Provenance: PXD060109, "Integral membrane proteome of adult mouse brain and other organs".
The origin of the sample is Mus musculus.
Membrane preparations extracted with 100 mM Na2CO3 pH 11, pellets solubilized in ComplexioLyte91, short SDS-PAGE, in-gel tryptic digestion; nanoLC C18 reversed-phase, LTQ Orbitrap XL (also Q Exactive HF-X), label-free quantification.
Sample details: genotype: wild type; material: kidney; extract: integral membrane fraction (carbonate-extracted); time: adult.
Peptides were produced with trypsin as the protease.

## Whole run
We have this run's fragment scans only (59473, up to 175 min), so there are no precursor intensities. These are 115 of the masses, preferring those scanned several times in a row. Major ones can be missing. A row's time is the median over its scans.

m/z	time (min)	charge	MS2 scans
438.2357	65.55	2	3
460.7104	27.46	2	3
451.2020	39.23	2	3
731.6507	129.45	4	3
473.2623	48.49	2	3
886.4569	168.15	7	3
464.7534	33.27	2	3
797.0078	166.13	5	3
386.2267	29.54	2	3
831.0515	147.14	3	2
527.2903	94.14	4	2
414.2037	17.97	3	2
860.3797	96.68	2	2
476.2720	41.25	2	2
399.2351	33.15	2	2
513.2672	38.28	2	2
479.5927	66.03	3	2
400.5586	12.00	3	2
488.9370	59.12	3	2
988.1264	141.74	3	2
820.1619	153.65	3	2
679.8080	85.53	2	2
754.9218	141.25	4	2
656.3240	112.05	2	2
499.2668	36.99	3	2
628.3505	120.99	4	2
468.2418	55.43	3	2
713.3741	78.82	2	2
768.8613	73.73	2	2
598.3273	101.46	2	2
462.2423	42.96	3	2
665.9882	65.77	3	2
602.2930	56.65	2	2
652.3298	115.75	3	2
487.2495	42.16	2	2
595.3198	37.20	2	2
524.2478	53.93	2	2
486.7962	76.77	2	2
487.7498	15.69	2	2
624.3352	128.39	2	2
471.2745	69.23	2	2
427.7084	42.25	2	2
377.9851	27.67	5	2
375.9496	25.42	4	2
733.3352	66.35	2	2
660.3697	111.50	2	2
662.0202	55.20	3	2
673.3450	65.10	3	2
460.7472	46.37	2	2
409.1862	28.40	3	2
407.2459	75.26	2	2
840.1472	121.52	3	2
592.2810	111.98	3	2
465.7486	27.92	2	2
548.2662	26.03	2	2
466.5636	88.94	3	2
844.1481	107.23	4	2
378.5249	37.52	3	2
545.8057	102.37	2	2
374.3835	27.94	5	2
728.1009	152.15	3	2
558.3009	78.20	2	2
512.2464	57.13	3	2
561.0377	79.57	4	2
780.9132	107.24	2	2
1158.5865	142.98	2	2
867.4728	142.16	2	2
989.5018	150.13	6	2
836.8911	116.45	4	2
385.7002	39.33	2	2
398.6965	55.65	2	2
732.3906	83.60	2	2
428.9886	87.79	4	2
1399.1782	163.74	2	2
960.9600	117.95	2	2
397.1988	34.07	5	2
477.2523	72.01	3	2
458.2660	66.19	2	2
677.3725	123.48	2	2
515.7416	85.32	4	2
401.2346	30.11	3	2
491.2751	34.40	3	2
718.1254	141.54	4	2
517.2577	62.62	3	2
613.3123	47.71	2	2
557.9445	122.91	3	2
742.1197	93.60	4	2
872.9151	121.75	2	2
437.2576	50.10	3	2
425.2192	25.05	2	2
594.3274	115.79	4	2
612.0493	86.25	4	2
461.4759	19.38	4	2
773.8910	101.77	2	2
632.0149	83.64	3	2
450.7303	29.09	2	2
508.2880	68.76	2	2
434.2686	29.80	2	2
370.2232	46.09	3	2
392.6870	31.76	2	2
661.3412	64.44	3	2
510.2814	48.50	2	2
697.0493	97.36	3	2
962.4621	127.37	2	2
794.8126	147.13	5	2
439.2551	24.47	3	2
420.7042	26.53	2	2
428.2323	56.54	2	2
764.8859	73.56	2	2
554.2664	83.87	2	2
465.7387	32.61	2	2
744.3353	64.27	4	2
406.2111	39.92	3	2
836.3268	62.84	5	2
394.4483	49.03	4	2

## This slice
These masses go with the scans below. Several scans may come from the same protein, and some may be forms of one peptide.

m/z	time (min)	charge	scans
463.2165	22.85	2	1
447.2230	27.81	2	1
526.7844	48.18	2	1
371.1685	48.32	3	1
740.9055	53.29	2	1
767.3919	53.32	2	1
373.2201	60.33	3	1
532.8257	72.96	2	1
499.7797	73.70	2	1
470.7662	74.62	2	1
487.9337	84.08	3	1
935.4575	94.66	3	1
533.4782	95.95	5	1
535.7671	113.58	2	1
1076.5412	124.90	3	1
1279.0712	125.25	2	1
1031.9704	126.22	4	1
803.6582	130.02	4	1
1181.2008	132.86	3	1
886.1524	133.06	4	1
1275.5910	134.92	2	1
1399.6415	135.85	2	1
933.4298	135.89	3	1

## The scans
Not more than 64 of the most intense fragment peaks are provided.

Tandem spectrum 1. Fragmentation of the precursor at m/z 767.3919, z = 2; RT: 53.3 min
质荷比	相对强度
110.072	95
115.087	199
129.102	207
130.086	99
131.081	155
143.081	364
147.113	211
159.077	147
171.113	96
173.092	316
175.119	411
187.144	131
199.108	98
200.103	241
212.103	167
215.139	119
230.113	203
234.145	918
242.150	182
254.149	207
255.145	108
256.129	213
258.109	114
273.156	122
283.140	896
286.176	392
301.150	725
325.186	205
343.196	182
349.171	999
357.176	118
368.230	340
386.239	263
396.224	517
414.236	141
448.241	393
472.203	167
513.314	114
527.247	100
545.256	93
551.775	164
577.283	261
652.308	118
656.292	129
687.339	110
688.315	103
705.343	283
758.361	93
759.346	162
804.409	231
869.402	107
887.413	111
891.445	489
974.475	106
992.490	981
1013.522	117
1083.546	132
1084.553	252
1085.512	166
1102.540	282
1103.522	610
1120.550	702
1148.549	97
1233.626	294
Fragment annotation: 147.113 [y1]; 891.445 [y8]; 992.490 [y9]; 199.108 [b2]; 256.129 [b3]; 357.176 [b4]; 758.361 [b8]; 129.102 [y1-H2O]; 130.086 [y1-NH3]; 974.475 [y9-H2O]; 171.113 [a2]
Top candidate: TPGTGKTDDAKVSEK - moderate

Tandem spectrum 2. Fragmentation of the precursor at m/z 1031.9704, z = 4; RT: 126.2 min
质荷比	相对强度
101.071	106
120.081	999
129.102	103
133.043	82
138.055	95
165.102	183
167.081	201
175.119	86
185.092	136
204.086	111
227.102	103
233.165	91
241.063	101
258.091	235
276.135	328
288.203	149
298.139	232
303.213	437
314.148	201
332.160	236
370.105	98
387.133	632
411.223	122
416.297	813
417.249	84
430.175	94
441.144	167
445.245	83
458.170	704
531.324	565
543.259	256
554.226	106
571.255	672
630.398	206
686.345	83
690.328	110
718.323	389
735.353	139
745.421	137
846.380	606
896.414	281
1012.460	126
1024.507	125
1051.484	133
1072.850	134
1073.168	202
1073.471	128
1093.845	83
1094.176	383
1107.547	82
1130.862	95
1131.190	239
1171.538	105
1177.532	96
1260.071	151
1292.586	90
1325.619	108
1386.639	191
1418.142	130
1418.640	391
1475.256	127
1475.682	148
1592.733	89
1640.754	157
Fragment annotation: 303.213 [y2]; 416.297 [y3]; 531.324 [y4]; 630.398 [y5]; 745.421 [y6]; 896.414 [y7]; 1024.507 [y8]; 1171.538 [y9]; 258.091 [b2]; 387.133 [b3]; 458.170 [b4]; 571.255 [b5]; 718.323 [b6]; 846.380 [b7]; 1177.532 [b10]; 129.102 [y1-H2O]; 1107.547 [y9-CH4SO]; 1012.460 [b9-H2O]; 133.043 [a1]; 430.175 [a4]; 543.259 [a5]; 690.328 [a6]; 167.081 [int. PS-H2O]; 185.092 [int. PS]; 227.102 [int. PE]; 276.135 [int. FQ]; 298.139 [int. PEA]; 314.148 [int. PSF-H2O]; 332.160 [int. PSF]; 411.223 [int. PEAL]; 445.245 [int. PSFL]; 101.071 [imm. Q]; 120.081 [imm. F]
Top candidate: C(cam)PEALFQPSFLGMESC(cam)GIHETTFNSIM(ox)KC(triox)DVDIRK - low / C(cam)PEALFQPSFLGM(ox)ESC(cam)GIHETTFNSIMKC(triox)DVDIRK - very low
These differ only in where the modification sits.

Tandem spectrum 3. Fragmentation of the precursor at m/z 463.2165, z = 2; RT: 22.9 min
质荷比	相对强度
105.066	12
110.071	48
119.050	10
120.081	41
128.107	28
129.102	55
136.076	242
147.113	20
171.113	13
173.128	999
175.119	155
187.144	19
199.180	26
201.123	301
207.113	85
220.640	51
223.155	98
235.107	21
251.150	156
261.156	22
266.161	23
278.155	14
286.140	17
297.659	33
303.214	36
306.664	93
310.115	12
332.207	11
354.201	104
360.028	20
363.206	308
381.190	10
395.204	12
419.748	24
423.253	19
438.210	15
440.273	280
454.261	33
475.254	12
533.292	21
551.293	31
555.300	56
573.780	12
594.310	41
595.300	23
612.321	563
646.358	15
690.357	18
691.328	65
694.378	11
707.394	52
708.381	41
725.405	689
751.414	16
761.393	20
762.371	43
Fragment annotation: 147.113 [y1]; 261.156 [y2]; 475.254 [y4]; 691.328 [y6]; 762.371 [y7]; 235.107 [b2]; 129.102 [y1-H2O]; 207.113 [a2]; 136.076 [imm. Y]
Top candidate: YASEN(deam)VNK - moderate

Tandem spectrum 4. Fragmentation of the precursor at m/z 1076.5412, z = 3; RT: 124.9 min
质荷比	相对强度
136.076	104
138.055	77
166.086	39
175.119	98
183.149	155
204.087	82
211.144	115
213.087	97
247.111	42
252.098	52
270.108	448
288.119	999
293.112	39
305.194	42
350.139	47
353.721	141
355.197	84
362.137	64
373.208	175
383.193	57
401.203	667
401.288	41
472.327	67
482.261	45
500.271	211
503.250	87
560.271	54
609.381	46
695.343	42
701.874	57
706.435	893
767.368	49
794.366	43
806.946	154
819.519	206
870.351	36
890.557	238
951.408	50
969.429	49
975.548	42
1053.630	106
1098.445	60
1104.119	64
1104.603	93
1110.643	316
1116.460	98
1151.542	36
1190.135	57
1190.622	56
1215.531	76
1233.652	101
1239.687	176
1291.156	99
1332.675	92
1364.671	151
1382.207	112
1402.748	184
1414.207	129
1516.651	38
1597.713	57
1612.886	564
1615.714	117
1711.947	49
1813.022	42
Fragment annotation: 175.119 [y1]; 401.288 [y3]; 472.327 [y4]; 609.381 [y5]; 305.194 [y5^2+]; 706.435 [y6]; 353.721 [y6^2+]; 819.519 [y7]; 890.557 [y8]; 1053.630 [y9]; 1110.643 [y10]; 1239.687 [y11]; 1402.748 [y12]; 701.874 [y12^2+]; 1612.886 [y14]; 806.946 [y14^2+]; 1711.947 [y15]; 1190.135 [y22^2+]; 1233.652 [y23^2+]; 1291.156 [y24^2+]; 1364.671 [y25^2+]; 1414.207 [y26^2+]; 288.119 [b3]; 401.203 [b4]; 500.271 [b5]; 1516.651 [b15]; 1615.714 [b16]; 1332.675 [y25-CH4SO^2+]; 1382.207 [y26-CH4SO^2+]; 213.087 [b2-H2O]; 270.108 [b3-H2O]; 383.193 [b4-H2O]; 482.261 [b5-H2O]; 1597.713 [b16-H2O]; 373.208 [a4]; 183.149 [int. PI-CO]; 211.144 [int. PI]; 247.111 [int. VM(ox)]; 293.112 [int. YE]; 362.137 [int. VM(ox)D]; 503.250 [int. PIYE]; 560.271 [int. PIYEG]; 136.076 [imm. Y]
Top candidate: (fo)-TTGIVM(ox)DSGDGVTHTVPIYEGYALPHAILR - high

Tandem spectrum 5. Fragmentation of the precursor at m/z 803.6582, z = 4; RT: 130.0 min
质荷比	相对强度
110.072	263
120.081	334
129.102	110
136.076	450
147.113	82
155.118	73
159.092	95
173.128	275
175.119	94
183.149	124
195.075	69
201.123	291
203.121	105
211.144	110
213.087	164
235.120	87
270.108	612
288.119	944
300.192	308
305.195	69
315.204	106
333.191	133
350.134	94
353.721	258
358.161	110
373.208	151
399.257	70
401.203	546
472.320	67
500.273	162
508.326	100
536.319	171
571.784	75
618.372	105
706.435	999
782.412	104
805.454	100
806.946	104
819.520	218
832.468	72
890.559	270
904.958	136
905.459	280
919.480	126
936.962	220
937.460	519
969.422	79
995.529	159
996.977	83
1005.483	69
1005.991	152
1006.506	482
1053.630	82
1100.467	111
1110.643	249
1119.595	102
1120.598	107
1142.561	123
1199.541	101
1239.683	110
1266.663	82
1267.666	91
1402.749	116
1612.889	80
Fragment annotation: 175.119 [y1]; 472.320 [y4]; 305.195 [y5^2+]; 706.435 [y6]; 353.721 [y6^2+]; 819.520 [y7]; 890.559 [y8]; 1110.643 [y10]; 1239.683 [y11]; 1402.749 [y12]; 1612.889 [y14]; 806.946 [y14^2+]; 288.119 [b3]; 401.203 [b4]; 500.273 [b5]; 213.087 [b2-H2O]; 270.108 [b3-H2O]; 373.208 [a4]; 173.128 [int. VT-CO]; 183.149 [int. PI-CO]; 201.123 [int. VT]; 211.144 [int. PI]; 235.120 [int. PH]; 350.134 [int. YEG]; 110.072 [imm. H]; 136.076 [imm. Y]
Top candidate: (fo)-TTGIVMDSGDGVTHTVPIYEGYALPHAILR - low

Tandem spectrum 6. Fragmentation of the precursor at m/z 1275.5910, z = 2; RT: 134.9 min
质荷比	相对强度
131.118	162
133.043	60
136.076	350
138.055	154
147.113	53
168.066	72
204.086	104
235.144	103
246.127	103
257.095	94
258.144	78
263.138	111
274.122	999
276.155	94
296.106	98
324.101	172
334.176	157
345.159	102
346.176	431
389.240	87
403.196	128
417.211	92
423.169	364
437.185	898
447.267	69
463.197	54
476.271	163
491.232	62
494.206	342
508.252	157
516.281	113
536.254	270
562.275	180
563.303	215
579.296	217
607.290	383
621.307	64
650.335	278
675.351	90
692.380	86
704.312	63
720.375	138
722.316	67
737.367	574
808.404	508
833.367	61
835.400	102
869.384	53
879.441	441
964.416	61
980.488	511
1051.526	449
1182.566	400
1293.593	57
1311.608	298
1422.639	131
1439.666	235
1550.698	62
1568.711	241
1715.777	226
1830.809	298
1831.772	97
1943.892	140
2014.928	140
Fragment annotation: 147.113 [y1]; 276.155 [y2]; 389.240 [y3]; 476.271 [y4]; 563.303 [y5]; 650.335 [y6]; 737.367 [y7]; 808.404 [y8]; 879.441 [y9]; 980.488 [y10]; 1051.526 [y11]; 1182.566 [y12]; 1311.608 [y13]; 1439.666 [y14]; 1568.711 [y15]; 1715.777 [y16]; 1830.809 [y17]; 1943.892 [y18]; 2014.928 [y19]; 274.122 [b2]; 437.185 [b3]; 536.254 [b4]; 607.290 [b5]; 720.375 [b6]; 835.400 [b7]; 258.144 [y2-H2O]; 1293.593 [y13-H2O]; 1422.639 [y14-NH3]; 1550.698 [y15-H2O]; 246.127 [a2]; 579.296 [a5]; 692.380 [a6]; 235.144 [int. YV-CO]; 263.138 [int. YV]; 296.106 [int. C(cam)Y-CO]; 324.101 [int. C(cam)Y]; 334.176 [int. YVA]; 423.169 [int. C(cam)YV]; 494.206 [int. C(cam)YVA]; 133.043 [imm. C(cam)]; 136.076 [imm. Y]
Top candidate: LC(cam)YVALDFEQEMATAASSSSLEK - very high

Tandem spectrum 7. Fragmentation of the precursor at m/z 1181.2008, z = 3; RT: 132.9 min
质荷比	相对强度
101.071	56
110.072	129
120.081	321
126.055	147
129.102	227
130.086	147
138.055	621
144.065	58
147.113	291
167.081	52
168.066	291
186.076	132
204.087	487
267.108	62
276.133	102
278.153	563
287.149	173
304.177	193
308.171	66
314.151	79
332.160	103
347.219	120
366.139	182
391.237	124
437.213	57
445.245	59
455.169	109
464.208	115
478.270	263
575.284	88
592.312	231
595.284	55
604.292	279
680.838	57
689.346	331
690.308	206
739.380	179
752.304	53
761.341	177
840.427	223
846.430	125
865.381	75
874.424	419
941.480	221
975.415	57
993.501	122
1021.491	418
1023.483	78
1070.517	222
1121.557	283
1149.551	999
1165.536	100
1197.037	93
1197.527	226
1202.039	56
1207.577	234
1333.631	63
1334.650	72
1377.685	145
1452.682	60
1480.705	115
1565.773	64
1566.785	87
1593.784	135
Fragment annotation: 147.113 [y1]; 278.153 [y2]; 391.237 [y3]; 478.270 [y4]; 592.312 [y5]; 739.380 [y6]; 840.427 [y7]; 941.480 [y8]; 1070.517 [y9]; 1207.577 [y10]; 604.292 [y10^2+]; 1377.685 [y12]; 689.346 [y12^2+]; 1197.037 [y21^2+]; 304.177 [b2]; 464.208 [b3]; 690.308 [b5]; 761.341 [b6]; 874.424 [b7]; 1021.491 [b8]; 1149.551 [b9]; 575.284 [b9^2+]; 1333.631 [b11]; 1480.705 [b12]; 1593.784 [b13]; 129.102 [y1-H2O]; 130.086 [y1-NH3]; 595.284 [y10-H2O^2+]; 680.838 [y12-NH3^2+]; 287.149 [b2-NH3]; 846.430 [a7]; 993.501 [a8]; 1121.557 [a9]; 267.108 [int. HE]; 276.133 [int. FQ]; 308.171 [int. GIH]; 314.151 [int. PSF-H2O]; 332.160 [int. PSF]; 437.213 [int. GIHE]; 445.245 [int. PSFL]; 101.071 [imm. Q]; 110.072 [imm. H]; 120.081 [imm. F]
Top candidate: FRC(cam)PEALFQPSFLGM(ox)ESC(triox)GIHETTFNSIMK - high

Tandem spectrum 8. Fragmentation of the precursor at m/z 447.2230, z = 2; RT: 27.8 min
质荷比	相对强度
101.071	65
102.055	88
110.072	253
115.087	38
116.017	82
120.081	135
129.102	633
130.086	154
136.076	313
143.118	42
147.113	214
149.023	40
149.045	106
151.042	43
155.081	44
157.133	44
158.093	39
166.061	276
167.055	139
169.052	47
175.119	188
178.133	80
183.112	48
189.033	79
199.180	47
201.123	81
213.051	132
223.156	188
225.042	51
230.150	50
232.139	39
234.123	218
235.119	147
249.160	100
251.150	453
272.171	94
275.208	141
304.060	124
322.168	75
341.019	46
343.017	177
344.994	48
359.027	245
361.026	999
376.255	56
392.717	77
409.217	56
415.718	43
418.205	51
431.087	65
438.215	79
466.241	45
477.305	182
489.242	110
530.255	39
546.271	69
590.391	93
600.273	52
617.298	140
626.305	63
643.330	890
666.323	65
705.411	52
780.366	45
Fragment annotation: 147.113 [y1]; 275.208 [y2]; 376.255 [y3]; 477.305 [y4]; 590.391 [y5]; 705.411 [y6]; 189.033 [b1]; 304.060 [b2]; 129.102 [y1-H2O]; 130.086 [y1-NH3]; 230.150 [y4-H2O^2+]; 438.215 [precursor-H2O^2+]
Top candidate: (fo)-C(cam)DLTTKK - low

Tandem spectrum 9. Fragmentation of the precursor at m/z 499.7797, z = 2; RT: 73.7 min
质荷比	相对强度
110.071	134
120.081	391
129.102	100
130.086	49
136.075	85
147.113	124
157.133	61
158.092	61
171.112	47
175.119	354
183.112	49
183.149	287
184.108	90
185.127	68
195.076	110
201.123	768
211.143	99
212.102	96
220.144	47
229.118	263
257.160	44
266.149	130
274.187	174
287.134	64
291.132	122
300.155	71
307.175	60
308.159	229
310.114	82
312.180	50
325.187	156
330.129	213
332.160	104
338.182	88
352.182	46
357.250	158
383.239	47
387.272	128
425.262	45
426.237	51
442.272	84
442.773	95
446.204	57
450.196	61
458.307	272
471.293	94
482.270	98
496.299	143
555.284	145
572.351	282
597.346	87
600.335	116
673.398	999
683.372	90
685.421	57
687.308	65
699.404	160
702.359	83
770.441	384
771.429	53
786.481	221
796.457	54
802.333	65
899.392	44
Fragment annotation: 147.113 [y1]; 357.250 [y3]; 471.293 [y4]; 600.335 [y5]; 699.404 [y6]; 770.441 [y7]; 229.118 [b2]; 300.155 [b3]; 129.102 [y1-H2O]; 130.086 [y1-NH3]; 201.123 [a2]
Top candidate: DLAVENPIK - very high
Likely interfering peptide: NPITNALVR (2+), giving 175.119 [y1]; 212.102 [b2]; 274.187 [y2]; 325.187 [b3]; 387.272 [y3]; 426.237 [b4]; 458.307 [y4]; 572.351 [y5]; 673.398 [y6]; 786.481 [y7]

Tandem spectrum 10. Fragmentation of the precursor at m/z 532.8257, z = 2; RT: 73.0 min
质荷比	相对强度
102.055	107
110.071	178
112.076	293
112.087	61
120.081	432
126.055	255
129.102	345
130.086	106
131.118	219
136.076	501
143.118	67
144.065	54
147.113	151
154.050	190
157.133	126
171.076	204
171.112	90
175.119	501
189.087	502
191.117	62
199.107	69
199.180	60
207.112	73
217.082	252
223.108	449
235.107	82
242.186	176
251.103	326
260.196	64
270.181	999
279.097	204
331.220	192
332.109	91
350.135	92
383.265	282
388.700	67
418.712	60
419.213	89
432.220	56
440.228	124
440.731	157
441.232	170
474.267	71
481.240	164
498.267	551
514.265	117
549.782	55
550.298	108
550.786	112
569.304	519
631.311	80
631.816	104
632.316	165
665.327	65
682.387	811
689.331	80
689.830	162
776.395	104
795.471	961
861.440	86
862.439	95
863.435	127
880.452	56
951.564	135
Fragment annotation: 175.119 [y1]; 498.267 [y4]; 569.304 [y5]; 682.387 [y6]; 795.471 [y7]; 951.564 [y8]; 270.181 [b2]; 383.265 [b3]; 481.240 [y4-NH3]; 242.186 [a2]; 102.055 [imm. E]; 112.087 [imm. R-NH3]
Top candidate: IK(fo)IIAPPER - moderate / (fo)-IKIIAPPER - very low
These differ only in where the modification sits.

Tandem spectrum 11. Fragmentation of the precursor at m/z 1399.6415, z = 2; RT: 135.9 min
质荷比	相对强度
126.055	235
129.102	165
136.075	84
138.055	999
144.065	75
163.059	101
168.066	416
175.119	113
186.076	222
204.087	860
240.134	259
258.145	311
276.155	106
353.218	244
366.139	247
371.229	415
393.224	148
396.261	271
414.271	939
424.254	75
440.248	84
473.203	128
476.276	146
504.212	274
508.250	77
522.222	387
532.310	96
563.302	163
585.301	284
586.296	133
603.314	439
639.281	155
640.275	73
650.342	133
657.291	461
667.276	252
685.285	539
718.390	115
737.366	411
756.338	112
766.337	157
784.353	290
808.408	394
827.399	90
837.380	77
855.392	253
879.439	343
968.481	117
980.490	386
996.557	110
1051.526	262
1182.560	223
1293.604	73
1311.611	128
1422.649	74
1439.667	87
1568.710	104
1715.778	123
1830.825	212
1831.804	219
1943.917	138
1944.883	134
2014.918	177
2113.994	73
Relative to scan 6, this peptide measures about 248.10 Da heavier. Recurring here: scan 6's y10, y11, y12, y13, y14, y15, y16 and y19. Shifted by that mass: scan 6's b2 to 522.222 (b4 here), b3 to 685.285 (b5 here), b4 to 784.353 (b6 here), b5 to 855.392 (b7 here), b6 to 968.481 (b8 here).
Fragment annotation: 276.155 [y2]; 476.276 [y4]; 563.302 [y5]; 650.342 [y6]; 737.366 [y7]; 808.408 [y8]; 879.439 [y9]; 980.490 [y10]; 1051.526 [y11]; 1182.560 [y12]; 1311.611 [y13]; 1439.667 [y14]; 1568.710 [y15]; 1715.778 [y16]; 2014.918 [y19]; 2113.994 [y20]; 258.145 [b2]; 371.229 [b3]; 522.222 [b4]; 685.285 [b5]; 784.353 [b6]; 855.392 [b7]; 968.481 [b8]; 129.102 [y1-H2O]; 1293.604 [y13-H2O]; 1422.649 [y14-NH3]; 240.134 [b2-H2O]; 353.218 [b3-H2O]; 504.212 [b4-H2O]; 667.276 [b5-H2O]; 766.337 [b6-H2O]; 837.380 [b7-H2O]; 657.291 [a5]; 827.399 [a7]; 136.075 [imm. Y]
Top candidate: EKLC(triox)YVALDFEQEMATAASSSSLEK - high

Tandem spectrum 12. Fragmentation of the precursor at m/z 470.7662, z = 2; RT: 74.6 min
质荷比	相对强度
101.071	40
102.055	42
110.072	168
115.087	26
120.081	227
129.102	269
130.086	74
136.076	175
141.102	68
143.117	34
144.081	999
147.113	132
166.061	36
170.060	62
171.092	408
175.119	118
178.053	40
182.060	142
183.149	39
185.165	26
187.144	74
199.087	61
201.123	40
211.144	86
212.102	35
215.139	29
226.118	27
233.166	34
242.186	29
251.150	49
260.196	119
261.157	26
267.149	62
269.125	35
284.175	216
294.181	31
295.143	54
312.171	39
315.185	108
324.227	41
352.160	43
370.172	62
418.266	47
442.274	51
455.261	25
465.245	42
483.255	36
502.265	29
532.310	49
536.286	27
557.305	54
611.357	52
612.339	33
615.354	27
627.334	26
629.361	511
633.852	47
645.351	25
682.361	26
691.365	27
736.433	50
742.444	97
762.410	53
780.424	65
Fragment annotation: no assignments
Top candidate: unidentified

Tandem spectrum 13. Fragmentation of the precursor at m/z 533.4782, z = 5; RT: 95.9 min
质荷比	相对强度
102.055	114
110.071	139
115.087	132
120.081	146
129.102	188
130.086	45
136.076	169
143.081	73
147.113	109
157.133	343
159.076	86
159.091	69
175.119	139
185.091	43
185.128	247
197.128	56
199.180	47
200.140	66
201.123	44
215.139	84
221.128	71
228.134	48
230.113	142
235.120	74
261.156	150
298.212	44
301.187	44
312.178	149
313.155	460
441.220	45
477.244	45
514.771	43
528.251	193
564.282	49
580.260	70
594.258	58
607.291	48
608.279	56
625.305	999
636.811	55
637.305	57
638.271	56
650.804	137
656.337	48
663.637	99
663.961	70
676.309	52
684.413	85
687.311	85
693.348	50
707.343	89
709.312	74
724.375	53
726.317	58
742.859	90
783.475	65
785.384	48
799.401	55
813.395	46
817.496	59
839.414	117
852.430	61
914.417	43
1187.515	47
Fragment annotation: 175.119 [y1]; 312.178 [y2]; 441.220 [y3]; 528.251 [y4]; 625.305 [y5]; 313.155 [y5^2+]; 724.375 [y6]; 852.430 [y8]; 477.244 [y9^2+]; 185.128 [b2]; 298.212 [b3]; 742.859 [b13^2+]; 799.401 [b14^2+]; 607.291 [y5-H2O]; 608.279 [y5-NH3]; 707.343 [y6-NH3]; 157.133 [a2]; 159.076 [int. TG]; 185.091 [int. PS]; 197.128 [int. VP]; 215.139 [int. LT]; 228.134 [int. GAV]; 230.113 [int. TGA]; 235.120 [int. PH]; 102.055 [imm. E]; 110.071 [imm. H]; 136.076 [imm. Y]
Top candidate: ALIPHC(cam)SEGKDLYILTGAVPSEHR - very high

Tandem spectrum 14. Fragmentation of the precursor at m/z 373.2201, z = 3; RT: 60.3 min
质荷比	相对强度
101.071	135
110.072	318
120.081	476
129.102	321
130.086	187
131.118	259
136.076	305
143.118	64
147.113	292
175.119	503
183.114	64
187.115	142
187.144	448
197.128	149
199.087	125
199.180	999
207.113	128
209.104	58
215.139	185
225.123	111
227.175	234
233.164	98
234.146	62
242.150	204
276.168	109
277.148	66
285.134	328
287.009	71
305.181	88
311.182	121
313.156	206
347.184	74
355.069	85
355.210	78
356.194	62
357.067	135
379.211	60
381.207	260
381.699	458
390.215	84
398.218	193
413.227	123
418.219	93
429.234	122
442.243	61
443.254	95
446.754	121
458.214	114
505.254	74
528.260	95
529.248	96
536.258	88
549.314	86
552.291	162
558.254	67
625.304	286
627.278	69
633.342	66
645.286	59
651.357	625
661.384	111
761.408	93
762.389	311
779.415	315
Fragment annotation: 147.113 [y1]; 661.384 [y6]; 215.139 [b2]; 379.211 [b7^2+]; 129.102 [y1-H2O]; 130.086 [y1-NH3]; 443.254 [y8-H2O^2+]; 197.128 [b2-H2O]; 187.144 [a2]
Top candidate: TIELDGKTIK - high

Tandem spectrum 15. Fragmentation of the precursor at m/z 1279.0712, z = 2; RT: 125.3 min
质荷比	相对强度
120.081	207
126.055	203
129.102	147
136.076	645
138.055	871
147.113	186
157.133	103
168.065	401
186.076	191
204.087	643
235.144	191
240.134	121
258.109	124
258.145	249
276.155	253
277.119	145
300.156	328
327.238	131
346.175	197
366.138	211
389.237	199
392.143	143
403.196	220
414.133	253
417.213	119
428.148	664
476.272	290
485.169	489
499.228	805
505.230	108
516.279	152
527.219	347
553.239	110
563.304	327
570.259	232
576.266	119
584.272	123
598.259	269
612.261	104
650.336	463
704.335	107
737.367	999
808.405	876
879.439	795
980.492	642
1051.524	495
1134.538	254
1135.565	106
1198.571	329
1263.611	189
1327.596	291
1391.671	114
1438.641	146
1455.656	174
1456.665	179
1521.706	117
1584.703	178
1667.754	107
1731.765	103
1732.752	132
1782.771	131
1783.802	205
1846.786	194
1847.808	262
Relative to scan 6, the neutral mass is about 6.96 Da heavier. Recurring here: that scan's y4, y5, y6, y7, y8, y9, y10 and y11.
Fragment annotation: 147.113 [y1]; 276.155 [y2]; 389.237 [y3]; 476.272 [y4]; 563.304 [y5]; 650.336 [y6]; 737.367 [y7]; 808.405 [y8]; 879.439 [y9]; 980.492 [y10]; 1051.524 [y11]; 1198.571 [y12]; 1327.596 [y13]; 1455.656 [y14]; 1584.703 [y15]; 1731.765 [y16]; 1846.786 [y17]; 428.148 [b3]; 527.219 [b4]; 598.259 [b5]; 129.102 [y1-H2O]; 258.145 [y2-H2O]; 1263.611 [y13-CH4SO]; 1391.671 [y14-CH4SO]; 1438.641 [y14-NH3]; 570.259 [a5]; 258.109 [int. EQ]; 277.119 [int. FE]; 300.156 [int. ALD]; 392.143 [int. DFE]; 414.133 [int. C(triox)YV]; 485.169 [int. C(triox)YVA]; 505.230 [int. LDFE]; 120.081 [imm. F]; 136.076 [imm. Y]; 1456.665 [y14 iso1]
Top candidate: LC(triox)YVALDFEQEM(ox)ATAASSSSLEK - high

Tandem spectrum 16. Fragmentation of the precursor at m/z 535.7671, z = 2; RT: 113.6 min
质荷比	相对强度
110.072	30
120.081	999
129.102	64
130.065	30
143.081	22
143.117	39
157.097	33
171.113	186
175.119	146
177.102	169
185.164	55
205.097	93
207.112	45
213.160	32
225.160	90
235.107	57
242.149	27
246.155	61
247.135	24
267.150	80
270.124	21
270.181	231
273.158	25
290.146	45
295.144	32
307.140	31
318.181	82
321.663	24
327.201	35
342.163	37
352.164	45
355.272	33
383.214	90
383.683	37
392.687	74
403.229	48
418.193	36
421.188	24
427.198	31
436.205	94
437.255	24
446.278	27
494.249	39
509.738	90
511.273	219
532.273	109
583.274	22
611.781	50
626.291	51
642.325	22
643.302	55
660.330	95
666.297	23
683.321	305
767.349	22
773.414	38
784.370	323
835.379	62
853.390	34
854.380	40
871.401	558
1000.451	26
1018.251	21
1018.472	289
Fragment annotation: 175.119 [y1]; 290.146 [y2]; 403.229 [y3]; 532.273 [y4]; 660.330 [y5]; 773.414 [y6]; 642.325 [y5-H2O]; 643.302 [y5-NH3]; 321.663 [y5-H2O^2+]; 270.124 [a2]
Top candidate: (pyro)-QWLQEIDR - high

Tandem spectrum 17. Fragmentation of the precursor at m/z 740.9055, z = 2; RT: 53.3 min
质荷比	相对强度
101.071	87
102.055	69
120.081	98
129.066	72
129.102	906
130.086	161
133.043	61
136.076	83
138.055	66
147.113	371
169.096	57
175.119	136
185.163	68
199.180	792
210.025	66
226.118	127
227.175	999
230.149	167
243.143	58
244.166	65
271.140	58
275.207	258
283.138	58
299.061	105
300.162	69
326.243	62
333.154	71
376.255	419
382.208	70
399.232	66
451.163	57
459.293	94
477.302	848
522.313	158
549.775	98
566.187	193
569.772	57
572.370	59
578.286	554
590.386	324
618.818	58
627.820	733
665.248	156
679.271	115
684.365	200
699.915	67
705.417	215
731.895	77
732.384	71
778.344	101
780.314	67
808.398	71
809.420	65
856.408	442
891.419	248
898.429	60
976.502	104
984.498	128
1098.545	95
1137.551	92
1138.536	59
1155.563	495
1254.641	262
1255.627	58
Fragment annotation: 147.113 [y1]; 275.207 [y2]; 376.255 [y3]; 477.302 [y4]; 590.386 [y5]; 705.417 [y6]; 856.408 [y7]; 984.498 [y8]; 1098.545 [y9]; 549.775 [y9^2+]; 1155.563 [y10]; 578.286 [y10^2+]; 1254.641 [y11]; 627.820 [y11^2+]; 684.365 [y12^2+]; 227.175 [b2]; 326.243 [b3]; 891.419 [b8]; 129.102 [y1-H2O]; 130.086 [y1-NH3]; 459.293 [y4-H2O]; 572.370 [y5-H2O]; 1137.551 [y10-H2O]; 1138.536 [y10-NH3]; 569.772 [y10-NH3^2+]; 618.818 [y11-H2O^2+]; 199.180 [a2]; 731.895 [precursor-H2O^2+]; 732.384 [precursor-NH3^2+]; 230.149 [int. TK]; 243.143 [int. NK]; 271.140 [int. VGN]; 399.232 [int. VGNK]; 451.163 [int. GNKC(triox)]
Top candidate: LLVGNKC(triox)DLTTKK - high

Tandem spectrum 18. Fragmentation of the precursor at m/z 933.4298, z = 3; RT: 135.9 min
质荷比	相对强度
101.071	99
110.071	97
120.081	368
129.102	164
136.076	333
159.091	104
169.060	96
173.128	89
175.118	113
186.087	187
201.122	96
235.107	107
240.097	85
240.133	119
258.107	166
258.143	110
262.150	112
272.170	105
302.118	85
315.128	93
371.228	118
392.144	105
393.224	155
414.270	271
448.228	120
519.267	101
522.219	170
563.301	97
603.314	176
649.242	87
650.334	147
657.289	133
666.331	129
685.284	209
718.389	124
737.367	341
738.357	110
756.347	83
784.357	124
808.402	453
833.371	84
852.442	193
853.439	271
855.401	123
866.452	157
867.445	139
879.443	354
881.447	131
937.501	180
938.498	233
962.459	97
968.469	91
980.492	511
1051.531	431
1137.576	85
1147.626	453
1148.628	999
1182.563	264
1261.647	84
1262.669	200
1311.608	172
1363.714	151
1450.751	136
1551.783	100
The same neutral mass as scan 11, at another charge and at about the same time. Shared peaks include that scan's y6, y7, y8, y9, y10, y11, y12 and y13.
Fragment annotation: 563.301 [y5]; 650.334 [y6]; 737.367 [y7]; 808.402 [y8]; 879.443 [y9]; 980.492 [y10]; 1051.531 [y11]; 1182.563 [y12]; 1311.608 [y13]; 258.143 [b2]; 371.228 [b3]; 522.219 [b4]; 685.284 [b5]; 784.357 [b6]; 855.401 [b7]; 968.469 [b8]; 129.102 [y1-H2O]; 240.133 [b2-H2O]; 657.289 [a5]; 392.144 [int. DFE]; 101.071 [imm. Q]; 120.081 [imm. F]; 136.076 [imm. Y]
Top candidate: EKLC(triox)YVALDFEQEMATAASSSSLEK - high

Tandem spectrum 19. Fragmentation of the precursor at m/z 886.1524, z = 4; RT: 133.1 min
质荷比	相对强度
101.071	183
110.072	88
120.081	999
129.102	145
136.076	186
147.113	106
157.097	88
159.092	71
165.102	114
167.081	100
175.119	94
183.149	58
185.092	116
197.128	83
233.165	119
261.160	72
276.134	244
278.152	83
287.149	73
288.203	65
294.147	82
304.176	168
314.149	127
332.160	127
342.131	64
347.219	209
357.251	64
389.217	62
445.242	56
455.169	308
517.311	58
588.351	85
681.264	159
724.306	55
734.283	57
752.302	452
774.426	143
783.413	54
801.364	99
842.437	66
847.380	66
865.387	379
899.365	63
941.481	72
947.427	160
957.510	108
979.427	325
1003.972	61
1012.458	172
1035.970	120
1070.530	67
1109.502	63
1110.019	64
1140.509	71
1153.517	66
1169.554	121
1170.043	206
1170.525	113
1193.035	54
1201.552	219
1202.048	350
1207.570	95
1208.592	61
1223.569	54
Same neutral mass as scan 7, in a different charge state and at about the same time. A modification may sit on another residue here, which would move the fragments between the two sites. Recurring here: that scan's b2, y1, y2, y8, y9 and y10.
Fragment annotation: 147.113 [y1]; 278.152 [y2]; 941.481 [y8]; 1070.530 [y9]; 1207.570 [y10]; 979.427 [y17^2+]; 1035.970 [y18^2+]; 1109.502 [y19^2+]; 1201.552 [y21^2+]; 801.364 [y21^3+]; 304.176 [b2]; 455.169 [b3]; 681.264 [b5]; 752.302 [b6]; 865.387 [b7]; 1012.458 [b8]; 1140.509 [b9]; 129.102 [y1-H2O]; 947.427 [y17-CH4SO^2+]; 1003.972 [y18-CH4SO^2+]; 1193.035 [y21-NH3^2+]; 287.149 [b2-NH3]; 734.283 [b6-H2O]; 847.380 [b7-H2O]; 724.306 [a6]; 157.097 [int. PS-CO]; 167.081 [int. PS-H2O]; 185.092 [int. PS]; 233.165 [int. LF-CO]; 261.160 [int. LF]; 276.134 [int. FQ]; 314.149 [int. PSF-H2O]; 332.160 [int. PSF]; 389.217 [int. LFQ]; 445.242 [int. PSFL]; 101.071 [imm. Q]; 110.072 [imm. H]; 120.081 [imm. F]; 1202.048 [y21^2+ iso1]
Top candidate: FRC(triox)PEALFQPSFLGM(ox)ESC(cam)GIHETTFNSIMK - moderate / FRC(triox)PEALFQPSFLGMESC(cam)GIH(ox)ETTFNSIMK - very low
These differ only in where the modification sits.

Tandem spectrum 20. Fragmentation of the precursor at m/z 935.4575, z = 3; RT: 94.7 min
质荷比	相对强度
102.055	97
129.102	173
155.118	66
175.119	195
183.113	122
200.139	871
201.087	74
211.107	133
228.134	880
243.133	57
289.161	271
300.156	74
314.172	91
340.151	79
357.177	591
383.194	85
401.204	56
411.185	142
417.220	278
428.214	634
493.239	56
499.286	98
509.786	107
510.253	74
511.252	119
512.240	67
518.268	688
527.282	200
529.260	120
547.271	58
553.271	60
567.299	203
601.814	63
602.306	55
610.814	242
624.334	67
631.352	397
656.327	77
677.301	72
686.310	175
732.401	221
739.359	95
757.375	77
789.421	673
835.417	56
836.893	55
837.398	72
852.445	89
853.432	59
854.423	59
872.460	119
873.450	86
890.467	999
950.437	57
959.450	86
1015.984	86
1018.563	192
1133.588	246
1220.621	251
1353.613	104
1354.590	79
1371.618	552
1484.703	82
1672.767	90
Fragment annotation: no assignments
Top candidate: none found

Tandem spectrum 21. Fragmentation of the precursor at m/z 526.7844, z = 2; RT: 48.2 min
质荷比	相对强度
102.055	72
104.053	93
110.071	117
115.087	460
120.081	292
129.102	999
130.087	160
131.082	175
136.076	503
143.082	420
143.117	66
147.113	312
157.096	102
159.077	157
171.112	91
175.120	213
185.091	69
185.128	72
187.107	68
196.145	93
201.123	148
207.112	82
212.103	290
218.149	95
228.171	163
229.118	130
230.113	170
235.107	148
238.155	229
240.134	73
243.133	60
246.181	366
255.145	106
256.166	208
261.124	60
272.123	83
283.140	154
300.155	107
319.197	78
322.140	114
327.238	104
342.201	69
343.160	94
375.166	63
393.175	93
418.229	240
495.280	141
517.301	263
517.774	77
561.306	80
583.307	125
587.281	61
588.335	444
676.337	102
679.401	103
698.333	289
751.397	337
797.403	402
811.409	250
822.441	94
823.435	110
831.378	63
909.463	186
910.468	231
Fragment annotation: 147.113 [y1]; 218.149 [y2]; 319.197 [y3]; 583.307 [y5]; 698.333 [y6]; 797.403 [y7]; 157.096 [b1]; 256.166 [b2]; 130.087 [y1-NH3]; 201.123 [y2-NH3]; 238.155 [b2-H2O]; 129.102 [a1]; 228.171 [a2]; 327.238 [a3]; 517.774 [precursor-H2O^2+]; 136.076 [imm. Y]
Top candidate: (fo)-KVVDYTTAK - low / K(fo)VVDYTTAK - very low
These differ only in where the modification sits.

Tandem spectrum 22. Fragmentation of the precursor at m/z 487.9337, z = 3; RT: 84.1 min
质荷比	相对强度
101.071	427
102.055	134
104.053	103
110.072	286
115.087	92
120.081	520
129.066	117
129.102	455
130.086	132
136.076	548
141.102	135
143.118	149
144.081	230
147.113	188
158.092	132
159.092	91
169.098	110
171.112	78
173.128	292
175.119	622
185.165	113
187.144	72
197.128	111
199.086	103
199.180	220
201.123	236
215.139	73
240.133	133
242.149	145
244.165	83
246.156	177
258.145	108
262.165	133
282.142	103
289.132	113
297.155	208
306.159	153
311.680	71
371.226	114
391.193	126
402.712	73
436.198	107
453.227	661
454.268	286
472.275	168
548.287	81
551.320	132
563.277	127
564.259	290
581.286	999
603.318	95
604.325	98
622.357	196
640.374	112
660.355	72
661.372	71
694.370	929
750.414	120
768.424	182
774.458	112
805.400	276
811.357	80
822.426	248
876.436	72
Fragment annotation: 175.119 [y1]; 306.159 [y2]; 453.227 [y3]; 581.286 [y4]; 694.370 [y5]; 822.426 [y6]; 258.145 [b2]; 371.226 [b3]; 472.275 [b4]; 768.424 [b7]; 158.092 [y1-NH3]; 289.132 [y2-NH3]; 436.198 [y3-NH3]; 563.277 [y4-H2O]; 564.259 [y4-NH3]; 805.400 [y6-NH3]; 876.436 [y7-NH3]; 240.133 [b2-H2O]; 454.268 [b4-H2O]; 551.320 [b5-H2O]; 622.357 [b6-H2O]; 311.680 [b6-H2O^2+]; 750.414 [b7-H2O]; 102.055 [a1]; 141.102 [int. PA-CO]; 169.098 [int. PA]; 187.144 [int. LT-CO]; 197.128 [int. LT-H2O]; 215.139 [int. LT]; 242.149 [int. QL]; 297.155 [int. PAQ]; 101.071 [imm. Q]; 104.053 [imm. M]; 120.081 [imm. F]
Top candidate: EKLTPAQLQFMR - very high

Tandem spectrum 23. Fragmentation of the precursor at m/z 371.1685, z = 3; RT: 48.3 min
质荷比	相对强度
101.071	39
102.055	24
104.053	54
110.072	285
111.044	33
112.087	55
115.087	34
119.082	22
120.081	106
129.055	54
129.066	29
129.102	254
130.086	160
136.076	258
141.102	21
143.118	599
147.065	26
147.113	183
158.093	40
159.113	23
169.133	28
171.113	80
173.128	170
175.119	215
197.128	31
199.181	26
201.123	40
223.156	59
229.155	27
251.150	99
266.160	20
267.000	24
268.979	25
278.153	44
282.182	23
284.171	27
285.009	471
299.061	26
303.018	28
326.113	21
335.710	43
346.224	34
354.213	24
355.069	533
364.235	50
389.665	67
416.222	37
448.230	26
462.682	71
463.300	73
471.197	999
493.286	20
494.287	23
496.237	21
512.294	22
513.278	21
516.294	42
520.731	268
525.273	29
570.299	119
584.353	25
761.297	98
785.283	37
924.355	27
Fragment annotation: no assignments
Top candidate: unknown

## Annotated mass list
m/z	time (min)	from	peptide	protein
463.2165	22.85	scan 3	YASEN(deam)VNK (uncertain)	Rab1a (or a close relative), if the peptide is right
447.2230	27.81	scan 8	(fo)-C(cam)DLTTKK (only a guess)	Rab1a, if the peptide is right
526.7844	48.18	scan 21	(fo)-KVVDYTTAK (site uncertain)	Rab1a
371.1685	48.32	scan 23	unlabelled	-
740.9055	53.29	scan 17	LLVGNKC(triox)DLTTKK	Rab1a
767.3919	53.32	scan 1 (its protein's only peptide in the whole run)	TPGTGKTDDAKVSEK (uncertain)	Nav2, if the peptide is right (rests on one peptide)
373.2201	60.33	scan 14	TIELDGKTIK	Rab1a (or a close relative)
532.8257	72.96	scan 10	IK(fo)IIAPPER (site uncertain)	Actg1 (or a close relative)
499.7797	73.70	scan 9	DLAVENPIK	Bcs1l
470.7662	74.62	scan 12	unlabelled	-
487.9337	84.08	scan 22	EKLTPAQLQFMR	Coa3
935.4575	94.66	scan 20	unlabelled	-
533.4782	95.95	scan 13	ALIPHC(cam)SEGKDLYILTGAVPSEHR	Endod1
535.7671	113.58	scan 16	(pyro)-QWLQEIDR	Rab1a (or a close relative)
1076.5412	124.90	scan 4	(fo)-TTGIVM(ox)DSGDGVTHTVPIYEGYALPHAILR	Actg1 (or a close relative)
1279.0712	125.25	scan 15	LC(triox)YVALDFEQEM(ox)ATAASSSSLEK	Actg1 (or a close relative)
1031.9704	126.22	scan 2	C(cam)PEALFQPSFLGMESC(cam)GIHETTFNSIM(ox)KC(triox)DVDIRK (site uncertain)	Actg1 (or a close relative)
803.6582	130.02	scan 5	(fo)-TTGIVMDSGDGVTHTVPIYEGYALPHAILR (only a guess)	Actg1 (or a close relative), if the peptide is right
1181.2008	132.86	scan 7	FRC(cam)PEALFQPSFLGM(ox)ESC(triox)GIHETTFNSIMK	Actg1 (or a close relative)
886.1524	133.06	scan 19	FRC(triox)PEALFQPSFLGM(ox)ESC(cam)GIHETTFNSIMK (site uncertain)	Actg1 (or a close relative)
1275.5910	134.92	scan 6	LC(cam)YVALDFEQEMATAASSSSLEK	Actg1 (or a close relative)
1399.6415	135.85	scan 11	EKLC(triox)YVALDFEQEMATAASSSSLEK	Actg1 (or a close relative)
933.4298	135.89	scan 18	EKLC(triox)YVALDFEQEMATAASSSSLEK	Actg1 (or a close relative)

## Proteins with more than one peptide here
- Scans 2, 4, 6, 7, 10, 11, 15, 18 and 19: 6 peptides of Actin, cytoplasmic 2 (Actg1, P63260). These scans cover residues 148-177, 214-238, 255-291 and 327-335 of its 375 residues. Each could also come from a close relative. Scan 5 may belong here too.
- Scans 14, 16, 17 and 21: 4 peptides of Ras-related protein Rab-1A (Rab1a, P62821). These scans cover residues 52-61, 104-111 and 120-140 of its 205 residues. 2 of the peptides could also come from a close relative. Scans 3 and 8 may belong here too.